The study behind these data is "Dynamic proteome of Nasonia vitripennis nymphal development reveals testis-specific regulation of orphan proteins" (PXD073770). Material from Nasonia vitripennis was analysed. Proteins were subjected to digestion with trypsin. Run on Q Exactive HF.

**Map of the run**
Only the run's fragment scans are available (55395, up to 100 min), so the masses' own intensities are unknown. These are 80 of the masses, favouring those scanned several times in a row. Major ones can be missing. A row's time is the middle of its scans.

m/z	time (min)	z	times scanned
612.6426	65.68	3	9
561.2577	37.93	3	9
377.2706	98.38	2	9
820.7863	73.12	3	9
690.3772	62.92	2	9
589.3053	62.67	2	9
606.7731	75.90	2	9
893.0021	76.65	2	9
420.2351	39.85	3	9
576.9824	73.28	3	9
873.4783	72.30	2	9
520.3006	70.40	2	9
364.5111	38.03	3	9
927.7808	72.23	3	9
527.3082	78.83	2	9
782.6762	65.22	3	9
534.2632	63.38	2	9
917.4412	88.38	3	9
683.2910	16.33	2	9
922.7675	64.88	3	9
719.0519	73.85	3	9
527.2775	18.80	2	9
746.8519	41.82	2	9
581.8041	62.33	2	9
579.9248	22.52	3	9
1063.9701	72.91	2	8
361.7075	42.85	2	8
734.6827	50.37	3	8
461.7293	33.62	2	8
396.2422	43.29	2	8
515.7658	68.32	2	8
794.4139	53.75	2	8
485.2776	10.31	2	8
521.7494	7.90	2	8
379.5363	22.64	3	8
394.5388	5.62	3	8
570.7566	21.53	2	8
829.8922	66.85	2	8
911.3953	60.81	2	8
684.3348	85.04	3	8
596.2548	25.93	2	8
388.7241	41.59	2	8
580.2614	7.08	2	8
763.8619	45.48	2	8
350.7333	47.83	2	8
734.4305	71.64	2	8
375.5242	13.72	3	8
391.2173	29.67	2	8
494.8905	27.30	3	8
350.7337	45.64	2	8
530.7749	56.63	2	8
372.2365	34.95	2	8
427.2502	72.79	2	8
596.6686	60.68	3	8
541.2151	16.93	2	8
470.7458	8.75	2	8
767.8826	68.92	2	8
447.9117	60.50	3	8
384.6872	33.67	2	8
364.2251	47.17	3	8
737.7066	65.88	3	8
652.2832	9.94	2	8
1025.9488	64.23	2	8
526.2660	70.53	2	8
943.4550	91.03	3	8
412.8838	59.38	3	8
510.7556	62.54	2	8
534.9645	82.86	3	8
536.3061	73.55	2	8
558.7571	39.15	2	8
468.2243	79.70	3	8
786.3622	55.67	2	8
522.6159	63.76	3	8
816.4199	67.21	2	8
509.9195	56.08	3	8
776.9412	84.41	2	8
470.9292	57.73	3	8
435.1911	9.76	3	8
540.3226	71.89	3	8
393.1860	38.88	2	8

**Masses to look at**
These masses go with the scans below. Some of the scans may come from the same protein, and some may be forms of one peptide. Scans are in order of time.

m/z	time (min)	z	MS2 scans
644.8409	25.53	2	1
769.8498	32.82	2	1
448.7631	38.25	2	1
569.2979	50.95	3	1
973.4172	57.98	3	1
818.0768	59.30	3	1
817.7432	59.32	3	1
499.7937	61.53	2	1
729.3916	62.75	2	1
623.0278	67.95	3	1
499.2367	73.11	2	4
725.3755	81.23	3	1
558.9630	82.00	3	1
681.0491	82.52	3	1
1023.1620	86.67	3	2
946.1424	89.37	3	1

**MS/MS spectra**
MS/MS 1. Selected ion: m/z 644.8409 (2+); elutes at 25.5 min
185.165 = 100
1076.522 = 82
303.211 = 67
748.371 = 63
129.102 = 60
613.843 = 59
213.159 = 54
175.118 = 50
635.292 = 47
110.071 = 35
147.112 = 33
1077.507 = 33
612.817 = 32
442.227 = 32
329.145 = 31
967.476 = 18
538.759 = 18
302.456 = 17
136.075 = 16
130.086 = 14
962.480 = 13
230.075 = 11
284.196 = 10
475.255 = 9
First choice: IVNDVIC[+57.0215]GDKR (confident)
Source protein: Uncharacterized protein (100120669, A0A7M7G5U1)
Ions assigned: y1 (175.118); a2 (185.165); b2 (213.159); int ND (230.075); y2 (303.211); int VND (329.145); b4 (442.227); y4 (475.255); y9++ (538.759); y5 (635.292); y6 (748.371); y8 (962.480); y9 (1076.522)

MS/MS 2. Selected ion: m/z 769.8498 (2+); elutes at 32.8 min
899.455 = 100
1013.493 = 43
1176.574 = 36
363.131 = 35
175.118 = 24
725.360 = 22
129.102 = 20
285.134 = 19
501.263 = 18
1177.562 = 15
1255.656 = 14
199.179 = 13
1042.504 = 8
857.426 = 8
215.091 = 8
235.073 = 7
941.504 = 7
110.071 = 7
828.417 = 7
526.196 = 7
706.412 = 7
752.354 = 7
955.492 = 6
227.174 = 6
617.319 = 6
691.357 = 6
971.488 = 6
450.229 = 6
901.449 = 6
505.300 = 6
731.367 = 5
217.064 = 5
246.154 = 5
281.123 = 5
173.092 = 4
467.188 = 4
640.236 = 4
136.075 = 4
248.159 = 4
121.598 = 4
First choice: M[+15.9949]SQYNPANEEIAR (confident)
Source protein: EDR1/CTR1/ARMC3-like peptidase-like domain-containing protein (A0A7M7H577)
Ions assigned: imm Y (136.075); y1 (175.118); b2-H2O (217.064); b2 (235.073); y2 (246.154); b3 (363.131); y8++ (450.229); b4 (526.196); y5 (617.319); b5 (640.236); y6 (731.367); y8 (899.455); y9 (1013.493); y10 (1176.574)
Probably co-isolated: FHNSLLHADGSITK, charge 2, m/z 770.40; its peaks: y2 (248.159); b2 (285.134); y7 (691.357); y8 (828.417); y9 (941.504); y12 (1255.656)

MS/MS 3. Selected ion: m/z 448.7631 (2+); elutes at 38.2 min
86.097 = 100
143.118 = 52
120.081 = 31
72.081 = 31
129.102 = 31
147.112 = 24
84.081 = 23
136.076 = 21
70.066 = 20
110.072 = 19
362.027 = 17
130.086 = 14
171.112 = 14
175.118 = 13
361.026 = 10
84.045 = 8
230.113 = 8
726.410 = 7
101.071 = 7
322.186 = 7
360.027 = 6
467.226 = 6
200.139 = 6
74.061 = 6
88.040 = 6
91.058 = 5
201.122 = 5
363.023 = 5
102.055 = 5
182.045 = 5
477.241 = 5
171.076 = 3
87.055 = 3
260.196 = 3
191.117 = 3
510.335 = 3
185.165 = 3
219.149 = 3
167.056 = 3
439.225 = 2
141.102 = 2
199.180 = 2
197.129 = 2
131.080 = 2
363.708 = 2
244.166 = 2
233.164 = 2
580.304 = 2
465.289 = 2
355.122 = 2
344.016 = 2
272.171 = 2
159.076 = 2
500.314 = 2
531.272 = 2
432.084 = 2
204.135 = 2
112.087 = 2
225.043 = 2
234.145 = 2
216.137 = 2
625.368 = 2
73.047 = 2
First choice: GLTDHLLK (confident)
Source protein: EDR1/CTR1/ARMC3-like peptidase-like domain-containing protein (A0A7M7H577)
Ions assigned: imm T (74.061); imm K-NH3 (84.081); imm L/I (86.097); imm D (88.040); imm H (110.072); y1-H2O (129.102); y1-NH3 (130.086); a2 (143.118); y1 (147.112); b2 (171.112); a3 (244.166); y2 (260.196); y6++ (363.708); int LTDH (467.226); y4 (510.335); y5 (625.368); y6 (726.410)

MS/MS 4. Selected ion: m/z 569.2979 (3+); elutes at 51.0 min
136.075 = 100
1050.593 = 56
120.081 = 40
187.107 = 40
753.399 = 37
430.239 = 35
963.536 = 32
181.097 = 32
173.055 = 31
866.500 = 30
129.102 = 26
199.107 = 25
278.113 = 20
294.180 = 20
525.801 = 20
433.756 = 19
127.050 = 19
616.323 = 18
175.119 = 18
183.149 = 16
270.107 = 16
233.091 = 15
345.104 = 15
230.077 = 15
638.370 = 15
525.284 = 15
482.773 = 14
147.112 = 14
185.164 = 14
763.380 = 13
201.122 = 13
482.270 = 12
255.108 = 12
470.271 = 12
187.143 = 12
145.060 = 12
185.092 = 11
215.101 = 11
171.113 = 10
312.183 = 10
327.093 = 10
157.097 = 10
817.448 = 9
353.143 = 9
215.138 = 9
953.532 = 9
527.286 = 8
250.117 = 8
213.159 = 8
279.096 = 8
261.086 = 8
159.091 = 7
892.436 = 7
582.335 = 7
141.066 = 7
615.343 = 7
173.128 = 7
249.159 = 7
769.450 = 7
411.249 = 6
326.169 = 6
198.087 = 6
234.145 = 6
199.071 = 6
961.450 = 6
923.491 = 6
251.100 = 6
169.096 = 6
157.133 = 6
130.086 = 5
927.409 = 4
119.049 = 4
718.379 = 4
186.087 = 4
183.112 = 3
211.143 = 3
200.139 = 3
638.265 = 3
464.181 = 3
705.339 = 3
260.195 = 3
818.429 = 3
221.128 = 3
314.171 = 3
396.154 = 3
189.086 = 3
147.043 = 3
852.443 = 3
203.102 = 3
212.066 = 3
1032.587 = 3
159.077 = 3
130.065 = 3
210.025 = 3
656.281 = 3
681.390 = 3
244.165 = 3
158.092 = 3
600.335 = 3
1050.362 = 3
First choice: GDGDPTIPSPSLVHVSK (confident)
Source protein: EDR1/CTR1/ARMC3-like peptidase-like domain-containing protein (A0A7M7H577)
Ions assigned: y1-H2O (129.102); y1-NH3 (130.086); a2 (145.060); y1 (147.112); b2 (173.055); b3-H2O (212.066); b3 (230.077); y2 (234.145); int GDP (270.107); b4-H2O (327.093); b4 (345.104); y8++ (433.756); y4 (470.271); y10++ (525.801); y11++ (582.335); b7 (656.281); y13++ (681.390); y7 (769.450); y8 (866.500); y9 (953.532); y10-H2O (1032.587); y10 (1050.593)
Probably co-isolated: YNYDGQPIDINVHR, charge 3, m/z 568.61; its peaks: y1 (175.119); b2 (278.113); y4 (525.284); y5 (638.370); y6 (753.399); y8 (963.536)

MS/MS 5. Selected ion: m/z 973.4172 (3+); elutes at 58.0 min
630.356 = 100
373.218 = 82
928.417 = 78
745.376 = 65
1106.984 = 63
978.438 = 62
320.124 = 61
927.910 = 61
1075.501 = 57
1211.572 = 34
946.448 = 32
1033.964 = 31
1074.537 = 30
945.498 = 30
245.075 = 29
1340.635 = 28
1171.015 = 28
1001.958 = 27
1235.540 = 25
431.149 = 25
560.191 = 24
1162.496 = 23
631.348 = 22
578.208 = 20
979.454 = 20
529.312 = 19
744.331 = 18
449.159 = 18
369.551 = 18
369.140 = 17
First choice: FGDEEQEQTGM[+15.9949]YFEHETVDTGVPTR (confident)
Source protein: Uncharacterized protein (100120669, A0A7M7G5U1)
Ions assigned: int DE (245.075); b3 (320.124); y3 (373.218); b4-H2O (431.149); b4 (449.159); y5 (529.312); b5-H2O (560.191); b5 (578.208); y6 (630.356); y7 (745.376); y16++ (927.910); y16++ isotope (928.417); y9 (945.498); y17++ (978.438); y18-NH3++ (1033.964); y10 (1074.537); y19++ (1106.984); y20-NH3++ (1162.496); y20++ (1171.015); y11 (1211.572); y21++ (1235.540); y12 (1340.635)

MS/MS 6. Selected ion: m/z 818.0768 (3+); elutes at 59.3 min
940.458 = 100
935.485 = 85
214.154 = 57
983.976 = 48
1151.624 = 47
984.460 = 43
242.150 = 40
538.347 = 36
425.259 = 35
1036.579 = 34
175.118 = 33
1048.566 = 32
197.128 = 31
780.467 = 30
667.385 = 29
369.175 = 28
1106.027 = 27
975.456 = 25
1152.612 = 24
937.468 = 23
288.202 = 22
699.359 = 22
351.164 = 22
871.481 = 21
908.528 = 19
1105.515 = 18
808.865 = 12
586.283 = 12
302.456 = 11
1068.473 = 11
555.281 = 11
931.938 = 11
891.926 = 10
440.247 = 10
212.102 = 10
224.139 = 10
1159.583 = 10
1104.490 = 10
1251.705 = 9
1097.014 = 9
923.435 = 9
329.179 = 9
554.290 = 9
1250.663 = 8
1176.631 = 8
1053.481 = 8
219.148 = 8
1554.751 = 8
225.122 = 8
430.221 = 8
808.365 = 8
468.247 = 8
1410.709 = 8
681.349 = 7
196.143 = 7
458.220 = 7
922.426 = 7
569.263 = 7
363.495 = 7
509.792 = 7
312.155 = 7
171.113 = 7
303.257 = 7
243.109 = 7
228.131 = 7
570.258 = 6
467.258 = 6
First choice: QLSGVSPNNGSC[+57.0215]VDQQLELHLR via the M+1 peak (confident)
Source protein: EDR1/CTR1/ARMC3-like peptidase-like domain-containing protein (A0A7M7H577)
Ions assigned: y1 (175.118); int PN (212.102); a2 (214.154); b2-H2O (224.139); b2-NH3 (225.122); b2 (242.150); y2 (288.202); b3-NH3 (312.155); b3 (329.179); b4-NH3 (369.175); y3 (425.259); b5-H2O (467.258); b5-NH3 (468.247); y8-H2O++ (509.792); y4 (538.347); b6-H2O (554.290); b6-NH3 (555.281); y5 (667.385); y6 (780.467); y15++ (891.926); y7 (908.528); y16-NH3++ (931.938); y16++ (940.458); y17-NH3++ (975.456); y17++ (983.976); y8 (1036.579); y19-NH3++ (1053.481); y20-NH3++ (1097.014); y20++ (1105.515); y9 (1151.624); y10 (1250.663); y11 (1410.709); y13 (1554.751)

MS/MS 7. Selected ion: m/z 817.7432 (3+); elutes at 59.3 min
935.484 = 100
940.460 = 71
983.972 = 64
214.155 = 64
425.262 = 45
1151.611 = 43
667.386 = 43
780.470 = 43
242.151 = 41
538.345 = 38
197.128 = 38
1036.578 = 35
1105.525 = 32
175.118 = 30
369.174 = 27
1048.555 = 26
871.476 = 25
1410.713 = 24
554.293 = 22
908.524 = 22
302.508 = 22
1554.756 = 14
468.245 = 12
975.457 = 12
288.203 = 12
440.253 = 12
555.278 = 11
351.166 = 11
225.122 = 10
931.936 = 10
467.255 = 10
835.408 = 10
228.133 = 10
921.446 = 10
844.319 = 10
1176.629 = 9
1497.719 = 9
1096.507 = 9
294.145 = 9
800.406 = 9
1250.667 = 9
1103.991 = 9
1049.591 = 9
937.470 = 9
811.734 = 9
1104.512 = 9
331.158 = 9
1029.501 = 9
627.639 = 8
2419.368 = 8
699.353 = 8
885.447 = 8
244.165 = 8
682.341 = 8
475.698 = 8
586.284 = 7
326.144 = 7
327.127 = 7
First choice: QLSGVSPNNGSC[+57.0215]VDQQLELHLR (confident)
Source protein: EDR1/CTR1/ARMC3-like peptidase-like domain-containing protein (A0A7M7H577)
Ions assigned: y1 (175.118); a2 (214.155); b2-NH3 (225.122); b2 (242.151); y2 (288.203); int PNN (326.144); int SGVS (331.158); b4-NH3 (369.174); y3 (425.262); b5-H2O (467.255); b5-NH3 (468.245); y4 (538.345); b6-H2O (554.293); b6-NH3 (555.278); y5 (667.386); y6 (780.470); prec-H2O+++ (811.734); y7 (908.524); y16-NH3++ (931.936); y16++ (940.460); y17-NH3++ (975.457); y17++ (983.972); y8 (1036.578); y20++ (1105.525); y9 (1151.611); y10 (1250.667); y11 (1410.713); y12 (1497.719); y13 (1554.756)

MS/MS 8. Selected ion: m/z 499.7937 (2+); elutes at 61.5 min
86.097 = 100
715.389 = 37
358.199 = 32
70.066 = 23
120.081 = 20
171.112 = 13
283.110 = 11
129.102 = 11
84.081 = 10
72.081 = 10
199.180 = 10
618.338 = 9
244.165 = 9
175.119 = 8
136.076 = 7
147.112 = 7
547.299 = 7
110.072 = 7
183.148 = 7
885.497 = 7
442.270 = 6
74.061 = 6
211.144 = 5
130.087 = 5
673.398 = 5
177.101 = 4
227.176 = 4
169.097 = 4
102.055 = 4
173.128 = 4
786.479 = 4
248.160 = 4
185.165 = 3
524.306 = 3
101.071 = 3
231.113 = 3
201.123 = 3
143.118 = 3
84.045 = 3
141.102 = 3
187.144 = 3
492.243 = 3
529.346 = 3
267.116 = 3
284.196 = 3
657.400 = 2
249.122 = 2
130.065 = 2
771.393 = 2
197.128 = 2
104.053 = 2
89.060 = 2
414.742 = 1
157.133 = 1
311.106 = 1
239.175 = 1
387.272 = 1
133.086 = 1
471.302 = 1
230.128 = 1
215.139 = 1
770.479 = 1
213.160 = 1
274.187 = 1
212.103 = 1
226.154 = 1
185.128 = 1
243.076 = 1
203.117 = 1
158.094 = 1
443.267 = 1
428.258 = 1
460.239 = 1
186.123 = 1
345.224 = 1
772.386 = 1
First choice: IGLPAC[+57.0215]LVR (confident)
Source protein: EDR1/CTR1/ARMC3-like peptidase-like domain-containing protein (A0A7M7H577)
Ions assigned: imm P (70.066); imm V (72.081); imm L/I (86.097); int PA-CO (141.102); a2 (143.118); y1-NH3 (158.094); int PA (169.097); b2 (171.112); y1 (175.119); int LP-CO (183.148); int LV-CO (185.165); int LP (211.144); int LV (213.160); y2 (274.187); b3 (284.196); y6++ (358.199); y3 (387.272); y7++ (414.742); y4 (547.299); y5 (618.338); y6 (715.389); y8 (885.497)

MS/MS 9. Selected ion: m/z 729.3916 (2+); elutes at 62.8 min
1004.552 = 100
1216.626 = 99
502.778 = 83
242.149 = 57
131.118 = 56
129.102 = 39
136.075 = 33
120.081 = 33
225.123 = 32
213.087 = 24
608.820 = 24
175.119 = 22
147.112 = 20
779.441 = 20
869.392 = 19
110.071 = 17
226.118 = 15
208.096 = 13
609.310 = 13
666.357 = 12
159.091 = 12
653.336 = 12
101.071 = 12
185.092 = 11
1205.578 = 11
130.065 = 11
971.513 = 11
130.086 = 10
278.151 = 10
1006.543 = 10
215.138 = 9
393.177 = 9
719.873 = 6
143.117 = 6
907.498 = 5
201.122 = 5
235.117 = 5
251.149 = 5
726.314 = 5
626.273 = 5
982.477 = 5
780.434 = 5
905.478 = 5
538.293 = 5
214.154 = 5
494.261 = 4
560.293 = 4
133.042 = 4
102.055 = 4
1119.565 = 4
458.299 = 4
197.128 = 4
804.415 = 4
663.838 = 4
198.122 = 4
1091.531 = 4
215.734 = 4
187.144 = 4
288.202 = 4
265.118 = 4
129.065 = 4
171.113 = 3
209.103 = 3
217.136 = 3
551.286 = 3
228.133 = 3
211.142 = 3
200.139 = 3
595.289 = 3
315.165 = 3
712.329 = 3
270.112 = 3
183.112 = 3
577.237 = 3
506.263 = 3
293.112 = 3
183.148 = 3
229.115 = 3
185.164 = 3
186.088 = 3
First choice: LQPDPQLQSYLR (confident)
Source protein: EDR1/CTR1/ARMC3-like peptidase-like domain-containing protein (A0A7M7H577)
Ions assigned: imm Q (101.071); imm Y (136.075); y1 (175.119); int PD-CO (185.092); int QP-CO (198.122); int PD (213.087); a2 (214.154); b2-NH3 (225.123); int QP (226.118); b2 (242.149); y2 (288.202); y8-NH3++ (494.261); y8++ (502.778); y4 (538.293); b5 (551.286); y9++ (560.293); y10++ (608.820); y11-H2O++ (663.838); y5 (666.357); y6 (779.441); y7 (907.498); y8 (1004.552); y9 (1119.565); y10 (1216.626)

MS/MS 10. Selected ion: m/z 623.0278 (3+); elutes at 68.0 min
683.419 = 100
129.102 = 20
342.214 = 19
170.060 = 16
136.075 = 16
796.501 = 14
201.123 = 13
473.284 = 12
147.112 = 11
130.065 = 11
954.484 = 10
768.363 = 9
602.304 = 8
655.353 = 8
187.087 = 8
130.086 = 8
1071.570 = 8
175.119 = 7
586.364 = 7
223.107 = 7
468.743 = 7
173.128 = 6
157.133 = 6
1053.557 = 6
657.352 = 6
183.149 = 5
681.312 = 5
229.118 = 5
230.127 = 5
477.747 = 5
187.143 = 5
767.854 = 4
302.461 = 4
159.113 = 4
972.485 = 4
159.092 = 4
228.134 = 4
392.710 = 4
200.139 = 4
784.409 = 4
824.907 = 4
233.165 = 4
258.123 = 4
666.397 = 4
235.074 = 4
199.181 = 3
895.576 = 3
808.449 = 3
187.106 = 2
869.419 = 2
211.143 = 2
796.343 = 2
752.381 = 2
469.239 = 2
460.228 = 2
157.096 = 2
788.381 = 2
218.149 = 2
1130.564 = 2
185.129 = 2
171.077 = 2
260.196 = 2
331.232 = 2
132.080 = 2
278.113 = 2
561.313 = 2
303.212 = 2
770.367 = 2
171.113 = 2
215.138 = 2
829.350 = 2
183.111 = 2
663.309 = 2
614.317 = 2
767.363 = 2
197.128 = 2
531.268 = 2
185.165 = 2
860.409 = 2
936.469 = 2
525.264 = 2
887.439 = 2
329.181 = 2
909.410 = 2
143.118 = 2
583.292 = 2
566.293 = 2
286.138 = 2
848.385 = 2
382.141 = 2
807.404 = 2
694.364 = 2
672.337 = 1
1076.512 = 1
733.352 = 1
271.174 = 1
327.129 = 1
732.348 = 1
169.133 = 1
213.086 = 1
First choice: AIKDNIETSVIPLGQLR (confident)
Source protein: EDR1/CTR1/ARMC3-like peptidase-like domain-containing protein (A0A7M7H577)
Ions assigned: int LG-CO (143.118); a2 (157.133); int SV-CO (159.113); int LG (171.113); y1 (175.119); int IP-CO (183.149); b2 (185.129); int SV (187.106); int NI-CO (200.139); int IP (211.143); int NI (228.134); y2-NH3 (271.174); y6++ (342.214); b7++ (392.710); y4 (473.284); b9-H2O++ (477.747); b5-NH3 (525.264); y5 (586.364); y6-NH3 (666.397); y6 (683.419); b7 (784.409); y7 (796.501); y8 (895.576); b9-H2O (954.484); b9 (972.485); b10-H2O (1053.557); b10 (1071.570)

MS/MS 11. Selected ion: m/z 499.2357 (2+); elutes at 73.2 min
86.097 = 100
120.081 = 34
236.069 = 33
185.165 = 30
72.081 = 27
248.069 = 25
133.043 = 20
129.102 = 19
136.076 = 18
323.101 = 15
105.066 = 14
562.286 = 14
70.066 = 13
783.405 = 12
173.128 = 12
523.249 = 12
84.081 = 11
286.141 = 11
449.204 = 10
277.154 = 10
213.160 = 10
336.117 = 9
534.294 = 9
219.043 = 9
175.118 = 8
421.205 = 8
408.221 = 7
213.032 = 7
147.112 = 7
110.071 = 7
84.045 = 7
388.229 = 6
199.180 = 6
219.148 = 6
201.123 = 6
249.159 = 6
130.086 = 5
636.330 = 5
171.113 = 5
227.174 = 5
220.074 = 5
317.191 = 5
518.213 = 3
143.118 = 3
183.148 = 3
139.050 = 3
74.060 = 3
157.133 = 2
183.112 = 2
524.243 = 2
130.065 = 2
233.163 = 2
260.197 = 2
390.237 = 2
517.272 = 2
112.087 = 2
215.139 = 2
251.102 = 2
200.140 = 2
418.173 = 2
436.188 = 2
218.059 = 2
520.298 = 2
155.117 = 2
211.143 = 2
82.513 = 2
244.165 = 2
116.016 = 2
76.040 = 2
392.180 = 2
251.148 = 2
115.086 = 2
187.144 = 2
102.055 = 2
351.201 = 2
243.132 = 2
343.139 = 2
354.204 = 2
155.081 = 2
First choice: AVDYC[+57.0215]LEK (doubtful)
Source protein: Uncharacterized protein (100679415, A0A7M7GEK0), if the peptide is right
Ions assigned: imm V (72.081); imm E-H2O (84.045); imm K-NH3 (84.081); imm L/I (86.097); imm E (102.055); y1-H2O (129.102); y1-NH3 (130.086); imm C(cam) (133.043); imm Y (136.076); a2 (143.118); y1 (147.112); b2 (171.113); b3 (286.141); a4 (421.205); b4 (449.204)

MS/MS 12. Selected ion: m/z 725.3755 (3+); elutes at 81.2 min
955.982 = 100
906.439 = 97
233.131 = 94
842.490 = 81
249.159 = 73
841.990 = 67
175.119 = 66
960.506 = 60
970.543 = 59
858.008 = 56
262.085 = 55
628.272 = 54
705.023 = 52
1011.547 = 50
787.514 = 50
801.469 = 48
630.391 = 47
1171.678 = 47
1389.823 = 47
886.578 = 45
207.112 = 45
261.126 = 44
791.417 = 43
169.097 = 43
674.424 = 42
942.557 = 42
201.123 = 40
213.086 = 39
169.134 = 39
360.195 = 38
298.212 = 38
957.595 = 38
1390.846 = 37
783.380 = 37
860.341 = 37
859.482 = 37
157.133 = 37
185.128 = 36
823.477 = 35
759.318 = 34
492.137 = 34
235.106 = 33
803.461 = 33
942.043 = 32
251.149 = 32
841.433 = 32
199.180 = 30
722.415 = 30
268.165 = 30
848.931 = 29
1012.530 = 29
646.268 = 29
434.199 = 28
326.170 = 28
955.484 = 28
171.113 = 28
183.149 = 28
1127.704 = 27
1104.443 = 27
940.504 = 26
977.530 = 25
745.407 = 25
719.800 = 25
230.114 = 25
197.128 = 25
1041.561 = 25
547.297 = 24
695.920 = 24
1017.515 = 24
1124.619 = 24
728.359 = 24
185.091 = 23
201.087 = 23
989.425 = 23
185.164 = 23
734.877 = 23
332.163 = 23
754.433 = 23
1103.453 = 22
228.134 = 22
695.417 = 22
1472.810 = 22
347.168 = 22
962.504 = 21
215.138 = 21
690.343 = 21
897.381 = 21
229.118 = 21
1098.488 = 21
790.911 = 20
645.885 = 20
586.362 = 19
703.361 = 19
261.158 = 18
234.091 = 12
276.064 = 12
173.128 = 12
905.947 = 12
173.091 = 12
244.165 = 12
First choice: TC[+57.0215]DDPIETDGLAVLAQVTKK (fairly confident)
Source protein: Uncharacterized protein (100120669, A0A7M7G5U1)
Ions assigned: a2 (234.091); b2 (262.085); b4 (492.137); y5-NH3 (586.362); y6 (674.424); y7 (787.514); y16++ (841.990); y16++ isotope (842.490); y8 (886.578); y9 (957.595); y11 (1127.704); y14 (1472.810)

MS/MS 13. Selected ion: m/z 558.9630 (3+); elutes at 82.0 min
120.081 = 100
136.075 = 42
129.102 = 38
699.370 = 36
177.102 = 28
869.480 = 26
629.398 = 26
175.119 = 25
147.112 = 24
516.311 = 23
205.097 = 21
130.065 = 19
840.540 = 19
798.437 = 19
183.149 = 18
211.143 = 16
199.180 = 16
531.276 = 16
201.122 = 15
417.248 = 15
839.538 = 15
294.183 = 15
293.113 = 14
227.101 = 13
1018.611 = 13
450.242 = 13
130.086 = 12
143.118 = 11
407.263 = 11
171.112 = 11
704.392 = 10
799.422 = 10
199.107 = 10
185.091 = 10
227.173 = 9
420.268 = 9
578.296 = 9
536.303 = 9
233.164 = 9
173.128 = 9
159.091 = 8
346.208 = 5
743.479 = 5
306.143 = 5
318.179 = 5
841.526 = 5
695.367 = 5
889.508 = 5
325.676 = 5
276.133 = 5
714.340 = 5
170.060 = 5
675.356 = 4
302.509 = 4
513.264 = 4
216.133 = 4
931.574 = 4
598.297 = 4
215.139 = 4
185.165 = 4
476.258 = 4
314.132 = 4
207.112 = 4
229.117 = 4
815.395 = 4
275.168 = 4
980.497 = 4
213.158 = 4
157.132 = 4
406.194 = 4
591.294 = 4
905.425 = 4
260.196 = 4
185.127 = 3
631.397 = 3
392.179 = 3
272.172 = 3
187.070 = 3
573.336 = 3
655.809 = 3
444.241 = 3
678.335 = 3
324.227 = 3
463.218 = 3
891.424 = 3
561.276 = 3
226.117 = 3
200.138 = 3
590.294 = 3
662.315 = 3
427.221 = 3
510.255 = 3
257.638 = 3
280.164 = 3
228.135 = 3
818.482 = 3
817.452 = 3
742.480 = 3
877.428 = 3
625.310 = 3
First choice: SKDLSFQAVYELFK (confident)
Source protein: EDR1/CTR1/ARMC3-like peptidase-like domain-containing protein (A0A7M7H577)
Ions assigned: imm F (120.081); y1-H2O (129.102); y1-NH3 (130.086); imm Y (136.075); y1 (147.112); b2-NH3 (199.107); b2 (216.133); y2 (294.183); b3-NH3 (314.132); int VYE (392.179); int YEL (406.194); y3 (407.263); b4-NH3 (427.221); b4 (444.241); int DLSF (463.218); b5-H2O (513.264); b5 (531.276); y4 (536.303); b10-H2O++ (561.276); b6 (678.335); y5 (699.370); y6 (798.437); y7 (869.480); b8 (877.428); y8-NH3 (980.497)

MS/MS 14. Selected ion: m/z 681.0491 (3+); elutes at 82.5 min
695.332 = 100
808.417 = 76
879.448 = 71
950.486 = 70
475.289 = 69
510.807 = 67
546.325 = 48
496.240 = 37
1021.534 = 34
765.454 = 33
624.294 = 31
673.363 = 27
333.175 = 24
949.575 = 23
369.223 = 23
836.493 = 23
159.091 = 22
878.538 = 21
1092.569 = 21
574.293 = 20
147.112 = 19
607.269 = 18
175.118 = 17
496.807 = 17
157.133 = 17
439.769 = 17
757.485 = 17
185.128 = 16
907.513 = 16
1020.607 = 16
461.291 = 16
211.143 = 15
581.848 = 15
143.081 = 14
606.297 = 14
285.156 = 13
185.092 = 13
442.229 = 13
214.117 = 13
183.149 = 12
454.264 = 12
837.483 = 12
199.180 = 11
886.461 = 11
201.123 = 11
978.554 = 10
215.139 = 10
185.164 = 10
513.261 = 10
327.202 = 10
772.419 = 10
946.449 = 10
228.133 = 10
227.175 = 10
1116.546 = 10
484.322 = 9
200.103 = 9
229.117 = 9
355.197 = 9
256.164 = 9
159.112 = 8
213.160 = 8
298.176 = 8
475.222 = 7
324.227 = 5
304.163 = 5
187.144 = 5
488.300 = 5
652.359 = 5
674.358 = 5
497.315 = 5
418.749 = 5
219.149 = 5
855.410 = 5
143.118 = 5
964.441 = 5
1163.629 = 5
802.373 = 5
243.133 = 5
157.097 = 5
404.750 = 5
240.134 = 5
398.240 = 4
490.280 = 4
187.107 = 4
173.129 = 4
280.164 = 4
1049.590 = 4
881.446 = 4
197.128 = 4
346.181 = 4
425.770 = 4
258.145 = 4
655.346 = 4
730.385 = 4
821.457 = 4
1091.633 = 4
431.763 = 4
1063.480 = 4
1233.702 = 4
First choice: SPEKPILLAAAAALAQYGEK (confident)
Source protein: EDR1/CTR1/ARMC3-like peptidase-like domain-containing protein (A0A7M7H577)
Ions assigned: int AA (143.081); y1 (147.112); a2 (157.097); int LA-CO (157.133); int PI-CO (183.149); b2 (185.092); int LA (185.128); int IL-CO (199.180); int AQ (200.103); int PI (211.143); int AAA (214.117); int IL (227.175); int LAA (256.164); y2-H2O (258.145); int AAAA (285.156); int PIL (324.227); int LAAA (327.202); y3 (333.175); int PEK (355.197); b8++ (439.769); b4 (442.229); b9++ (475.289); y4 (496.240); b10++ (510.807); b11++ (546.325); b12++ (581.848); y5-H2O (606.297); y5-NH3 (607.269); y5 (624.294); b6 (652.359); y6 (695.332); b7 (765.454); y7 (808.417); b8 (878.538); y8 (879.448); b9 (949.575); y9 (950.486); b10 (1020.607); y10 (1021.534); b11 (1091.633); y11 (1092.569); b13 (1233.702)

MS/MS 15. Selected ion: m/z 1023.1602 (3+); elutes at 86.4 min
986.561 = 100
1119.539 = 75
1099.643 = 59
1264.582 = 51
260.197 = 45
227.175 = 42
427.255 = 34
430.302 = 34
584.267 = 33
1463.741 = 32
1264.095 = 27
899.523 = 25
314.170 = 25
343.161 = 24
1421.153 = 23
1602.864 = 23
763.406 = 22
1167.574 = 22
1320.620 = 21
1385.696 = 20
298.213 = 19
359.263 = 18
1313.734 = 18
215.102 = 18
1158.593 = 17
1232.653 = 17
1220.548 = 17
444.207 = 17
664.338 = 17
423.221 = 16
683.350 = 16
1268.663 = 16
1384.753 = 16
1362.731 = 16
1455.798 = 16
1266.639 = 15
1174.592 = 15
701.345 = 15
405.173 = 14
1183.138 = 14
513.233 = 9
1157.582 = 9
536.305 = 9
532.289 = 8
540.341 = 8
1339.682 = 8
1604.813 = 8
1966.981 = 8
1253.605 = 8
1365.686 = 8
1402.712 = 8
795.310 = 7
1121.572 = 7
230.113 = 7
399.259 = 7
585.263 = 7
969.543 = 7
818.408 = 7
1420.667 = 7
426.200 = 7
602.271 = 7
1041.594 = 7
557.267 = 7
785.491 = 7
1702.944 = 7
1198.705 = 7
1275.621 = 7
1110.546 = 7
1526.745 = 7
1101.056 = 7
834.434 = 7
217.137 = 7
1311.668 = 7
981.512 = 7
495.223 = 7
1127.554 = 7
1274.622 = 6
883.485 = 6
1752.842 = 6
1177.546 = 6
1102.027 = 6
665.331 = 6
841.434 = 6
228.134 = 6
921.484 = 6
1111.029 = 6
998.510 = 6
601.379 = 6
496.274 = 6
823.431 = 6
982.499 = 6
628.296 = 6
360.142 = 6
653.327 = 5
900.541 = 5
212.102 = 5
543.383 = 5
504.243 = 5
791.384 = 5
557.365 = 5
First choice: ILAELSSDPSGSASFSDKFEDLSFLFEK via the M+1 peak (fairly confident)
Source protein: EDR1/CTR1/ARMC3-like peptidase-like domain-containing protein (A0A7M7H577)
Ions assigned: b2 (227.175); b3 (298.213); int LAE (314.170); a4 (399.259); y3 (423.221); b4 (427.255); y4 (536.305); b5 (540.341); y7 (883.485); y8-NH3 (981.512); y8 (998.510); y9-NH3 (1110.546); y20-NH3++ (1111.029); y20++ (1119.539); y9 (1127.554); b12 (1157.582); b12 isotope (1158.593); y22++ (1220.548); y23++ (1264.095); y10 (1274.622); y10 isotope (1275.621); y24++ (1320.620); y11-NH3 (1385.696); y11 (1402.712); y26++ (1420.667); y13 (1604.813)

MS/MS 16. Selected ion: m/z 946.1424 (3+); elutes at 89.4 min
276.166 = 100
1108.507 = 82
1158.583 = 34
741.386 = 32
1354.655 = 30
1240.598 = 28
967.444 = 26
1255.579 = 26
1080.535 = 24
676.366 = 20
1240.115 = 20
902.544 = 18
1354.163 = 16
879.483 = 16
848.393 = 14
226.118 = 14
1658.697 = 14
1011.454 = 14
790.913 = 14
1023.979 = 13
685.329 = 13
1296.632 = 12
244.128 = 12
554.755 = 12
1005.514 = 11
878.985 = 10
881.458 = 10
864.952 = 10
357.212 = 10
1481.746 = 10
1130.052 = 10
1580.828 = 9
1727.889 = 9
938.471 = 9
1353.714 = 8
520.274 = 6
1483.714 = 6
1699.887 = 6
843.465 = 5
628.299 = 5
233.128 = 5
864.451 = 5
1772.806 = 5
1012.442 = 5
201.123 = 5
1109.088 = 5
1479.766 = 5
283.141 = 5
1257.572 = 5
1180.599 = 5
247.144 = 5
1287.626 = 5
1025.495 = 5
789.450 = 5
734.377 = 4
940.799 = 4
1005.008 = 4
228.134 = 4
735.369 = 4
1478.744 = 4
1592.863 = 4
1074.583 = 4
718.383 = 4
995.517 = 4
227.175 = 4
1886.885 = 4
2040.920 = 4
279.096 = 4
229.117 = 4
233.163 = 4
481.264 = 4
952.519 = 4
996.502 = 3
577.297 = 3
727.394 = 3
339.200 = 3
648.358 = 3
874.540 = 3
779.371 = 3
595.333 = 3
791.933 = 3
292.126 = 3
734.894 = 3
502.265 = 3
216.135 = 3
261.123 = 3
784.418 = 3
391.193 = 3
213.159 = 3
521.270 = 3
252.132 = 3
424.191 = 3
First choice: not identified

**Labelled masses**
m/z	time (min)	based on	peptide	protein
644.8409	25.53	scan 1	IVNDVIC[+57.0215]GDKR	Uncharacterized protein (A0A7M7G5U1)
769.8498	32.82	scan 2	M[+15.9949]SQYNPANEEIAR	EDR1/CTR1/ARMC3-like peptidase-like domain-containing protein (A0A7M7H577)
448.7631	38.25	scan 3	GLTDHLLK	EDR1/CTR1/ARMC3-like peptidase-like domain-containing protein (A0A7M7H577)
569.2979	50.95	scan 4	GDGDPTIPSPSLVHVSK	EDR1/CTR1/ARMC3-like peptidase-like domain-containing protein (A0A7M7H577)
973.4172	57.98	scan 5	FGDEEQEQTGM[+15.9949]YFEHETVDTGVPTR	Uncharacterized protein (A0A7M7G5U1)
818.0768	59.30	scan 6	QLSGVSPNNGSC[+57.0215]VDQQLELHLR via the M+1 peak	EDR1/CTR1/ARMC3-like peptidase-like domain-containing protein (A0A7M7H577)
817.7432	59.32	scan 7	QLSGVSPNNGSC[+57.0215]VDQQLELHLR	EDR1/CTR1/ARMC3-like peptidase-like domain-containing protein (A0A7M7H577)
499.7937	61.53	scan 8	IGLPAC[+57.0215]LVR	EDR1/CTR1/ARMC3-like peptidase-like domain-containing protein (A0A7M7H577)
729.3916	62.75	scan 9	LQPDPQLQSYLR	EDR1/CTR1/ARMC3-like peptidase-like domain-containing protein (A0A7M7H577)
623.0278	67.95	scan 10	AIKDNIETSVIPLGQLR	EDR1/CTR1/ARMC3-like peptidase-like domain-containing protein (A0A7M7H577)
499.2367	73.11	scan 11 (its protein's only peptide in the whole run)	AVDYC[+57.0215]LEK (only a guess)	Uncharacterized protein (A0A7M7GEK0), if the peptide is right (rests on one peptide)
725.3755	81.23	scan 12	TC[+57.0215]DDPIETDGLAVLAQVTKK	Uncharacterized protein (A0A7M7G5U1)
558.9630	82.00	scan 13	SKDLSFQAVYELFK	EDR1/CTR1/ARMC3-like peptidase-like domain-containing protein (A0A7M7H577)
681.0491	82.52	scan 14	SPEKPILLAAAAALAQYGEK	EDR1/CTR1/ARMC3-like peptidase-like domain-containing protein (A0A7M7H577)
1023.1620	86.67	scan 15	ILAELSSDPSGSASFSDKFEDLSFLFEK via the M+1 peak	EDR1/CTR1/ARMC3-like peptidase-like domain-containing protein (A0A7M7H577)
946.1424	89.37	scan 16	unknown	-

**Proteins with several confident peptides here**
- Scans 1, 5 and 12: 3 peptides of Uncharacterized protein (100120669, A0A7M7G5U1). These scans cover residues 68-78, 469-488 and 525-549 of its 567 residues.
- Scans 2, 3, 4, 6, 7, 8, 9, 10, 13, 14 and 15: 10 peptides of EDR1/CTR1/ARMC3-like peptidase-like domain-containing protein (A0A7M7H577). These scans cover residues 55-74, 152-179, 211-224, 342-349, 371-383, 704-715, 728-744, 759-797 and 815-823 of its 891 residues.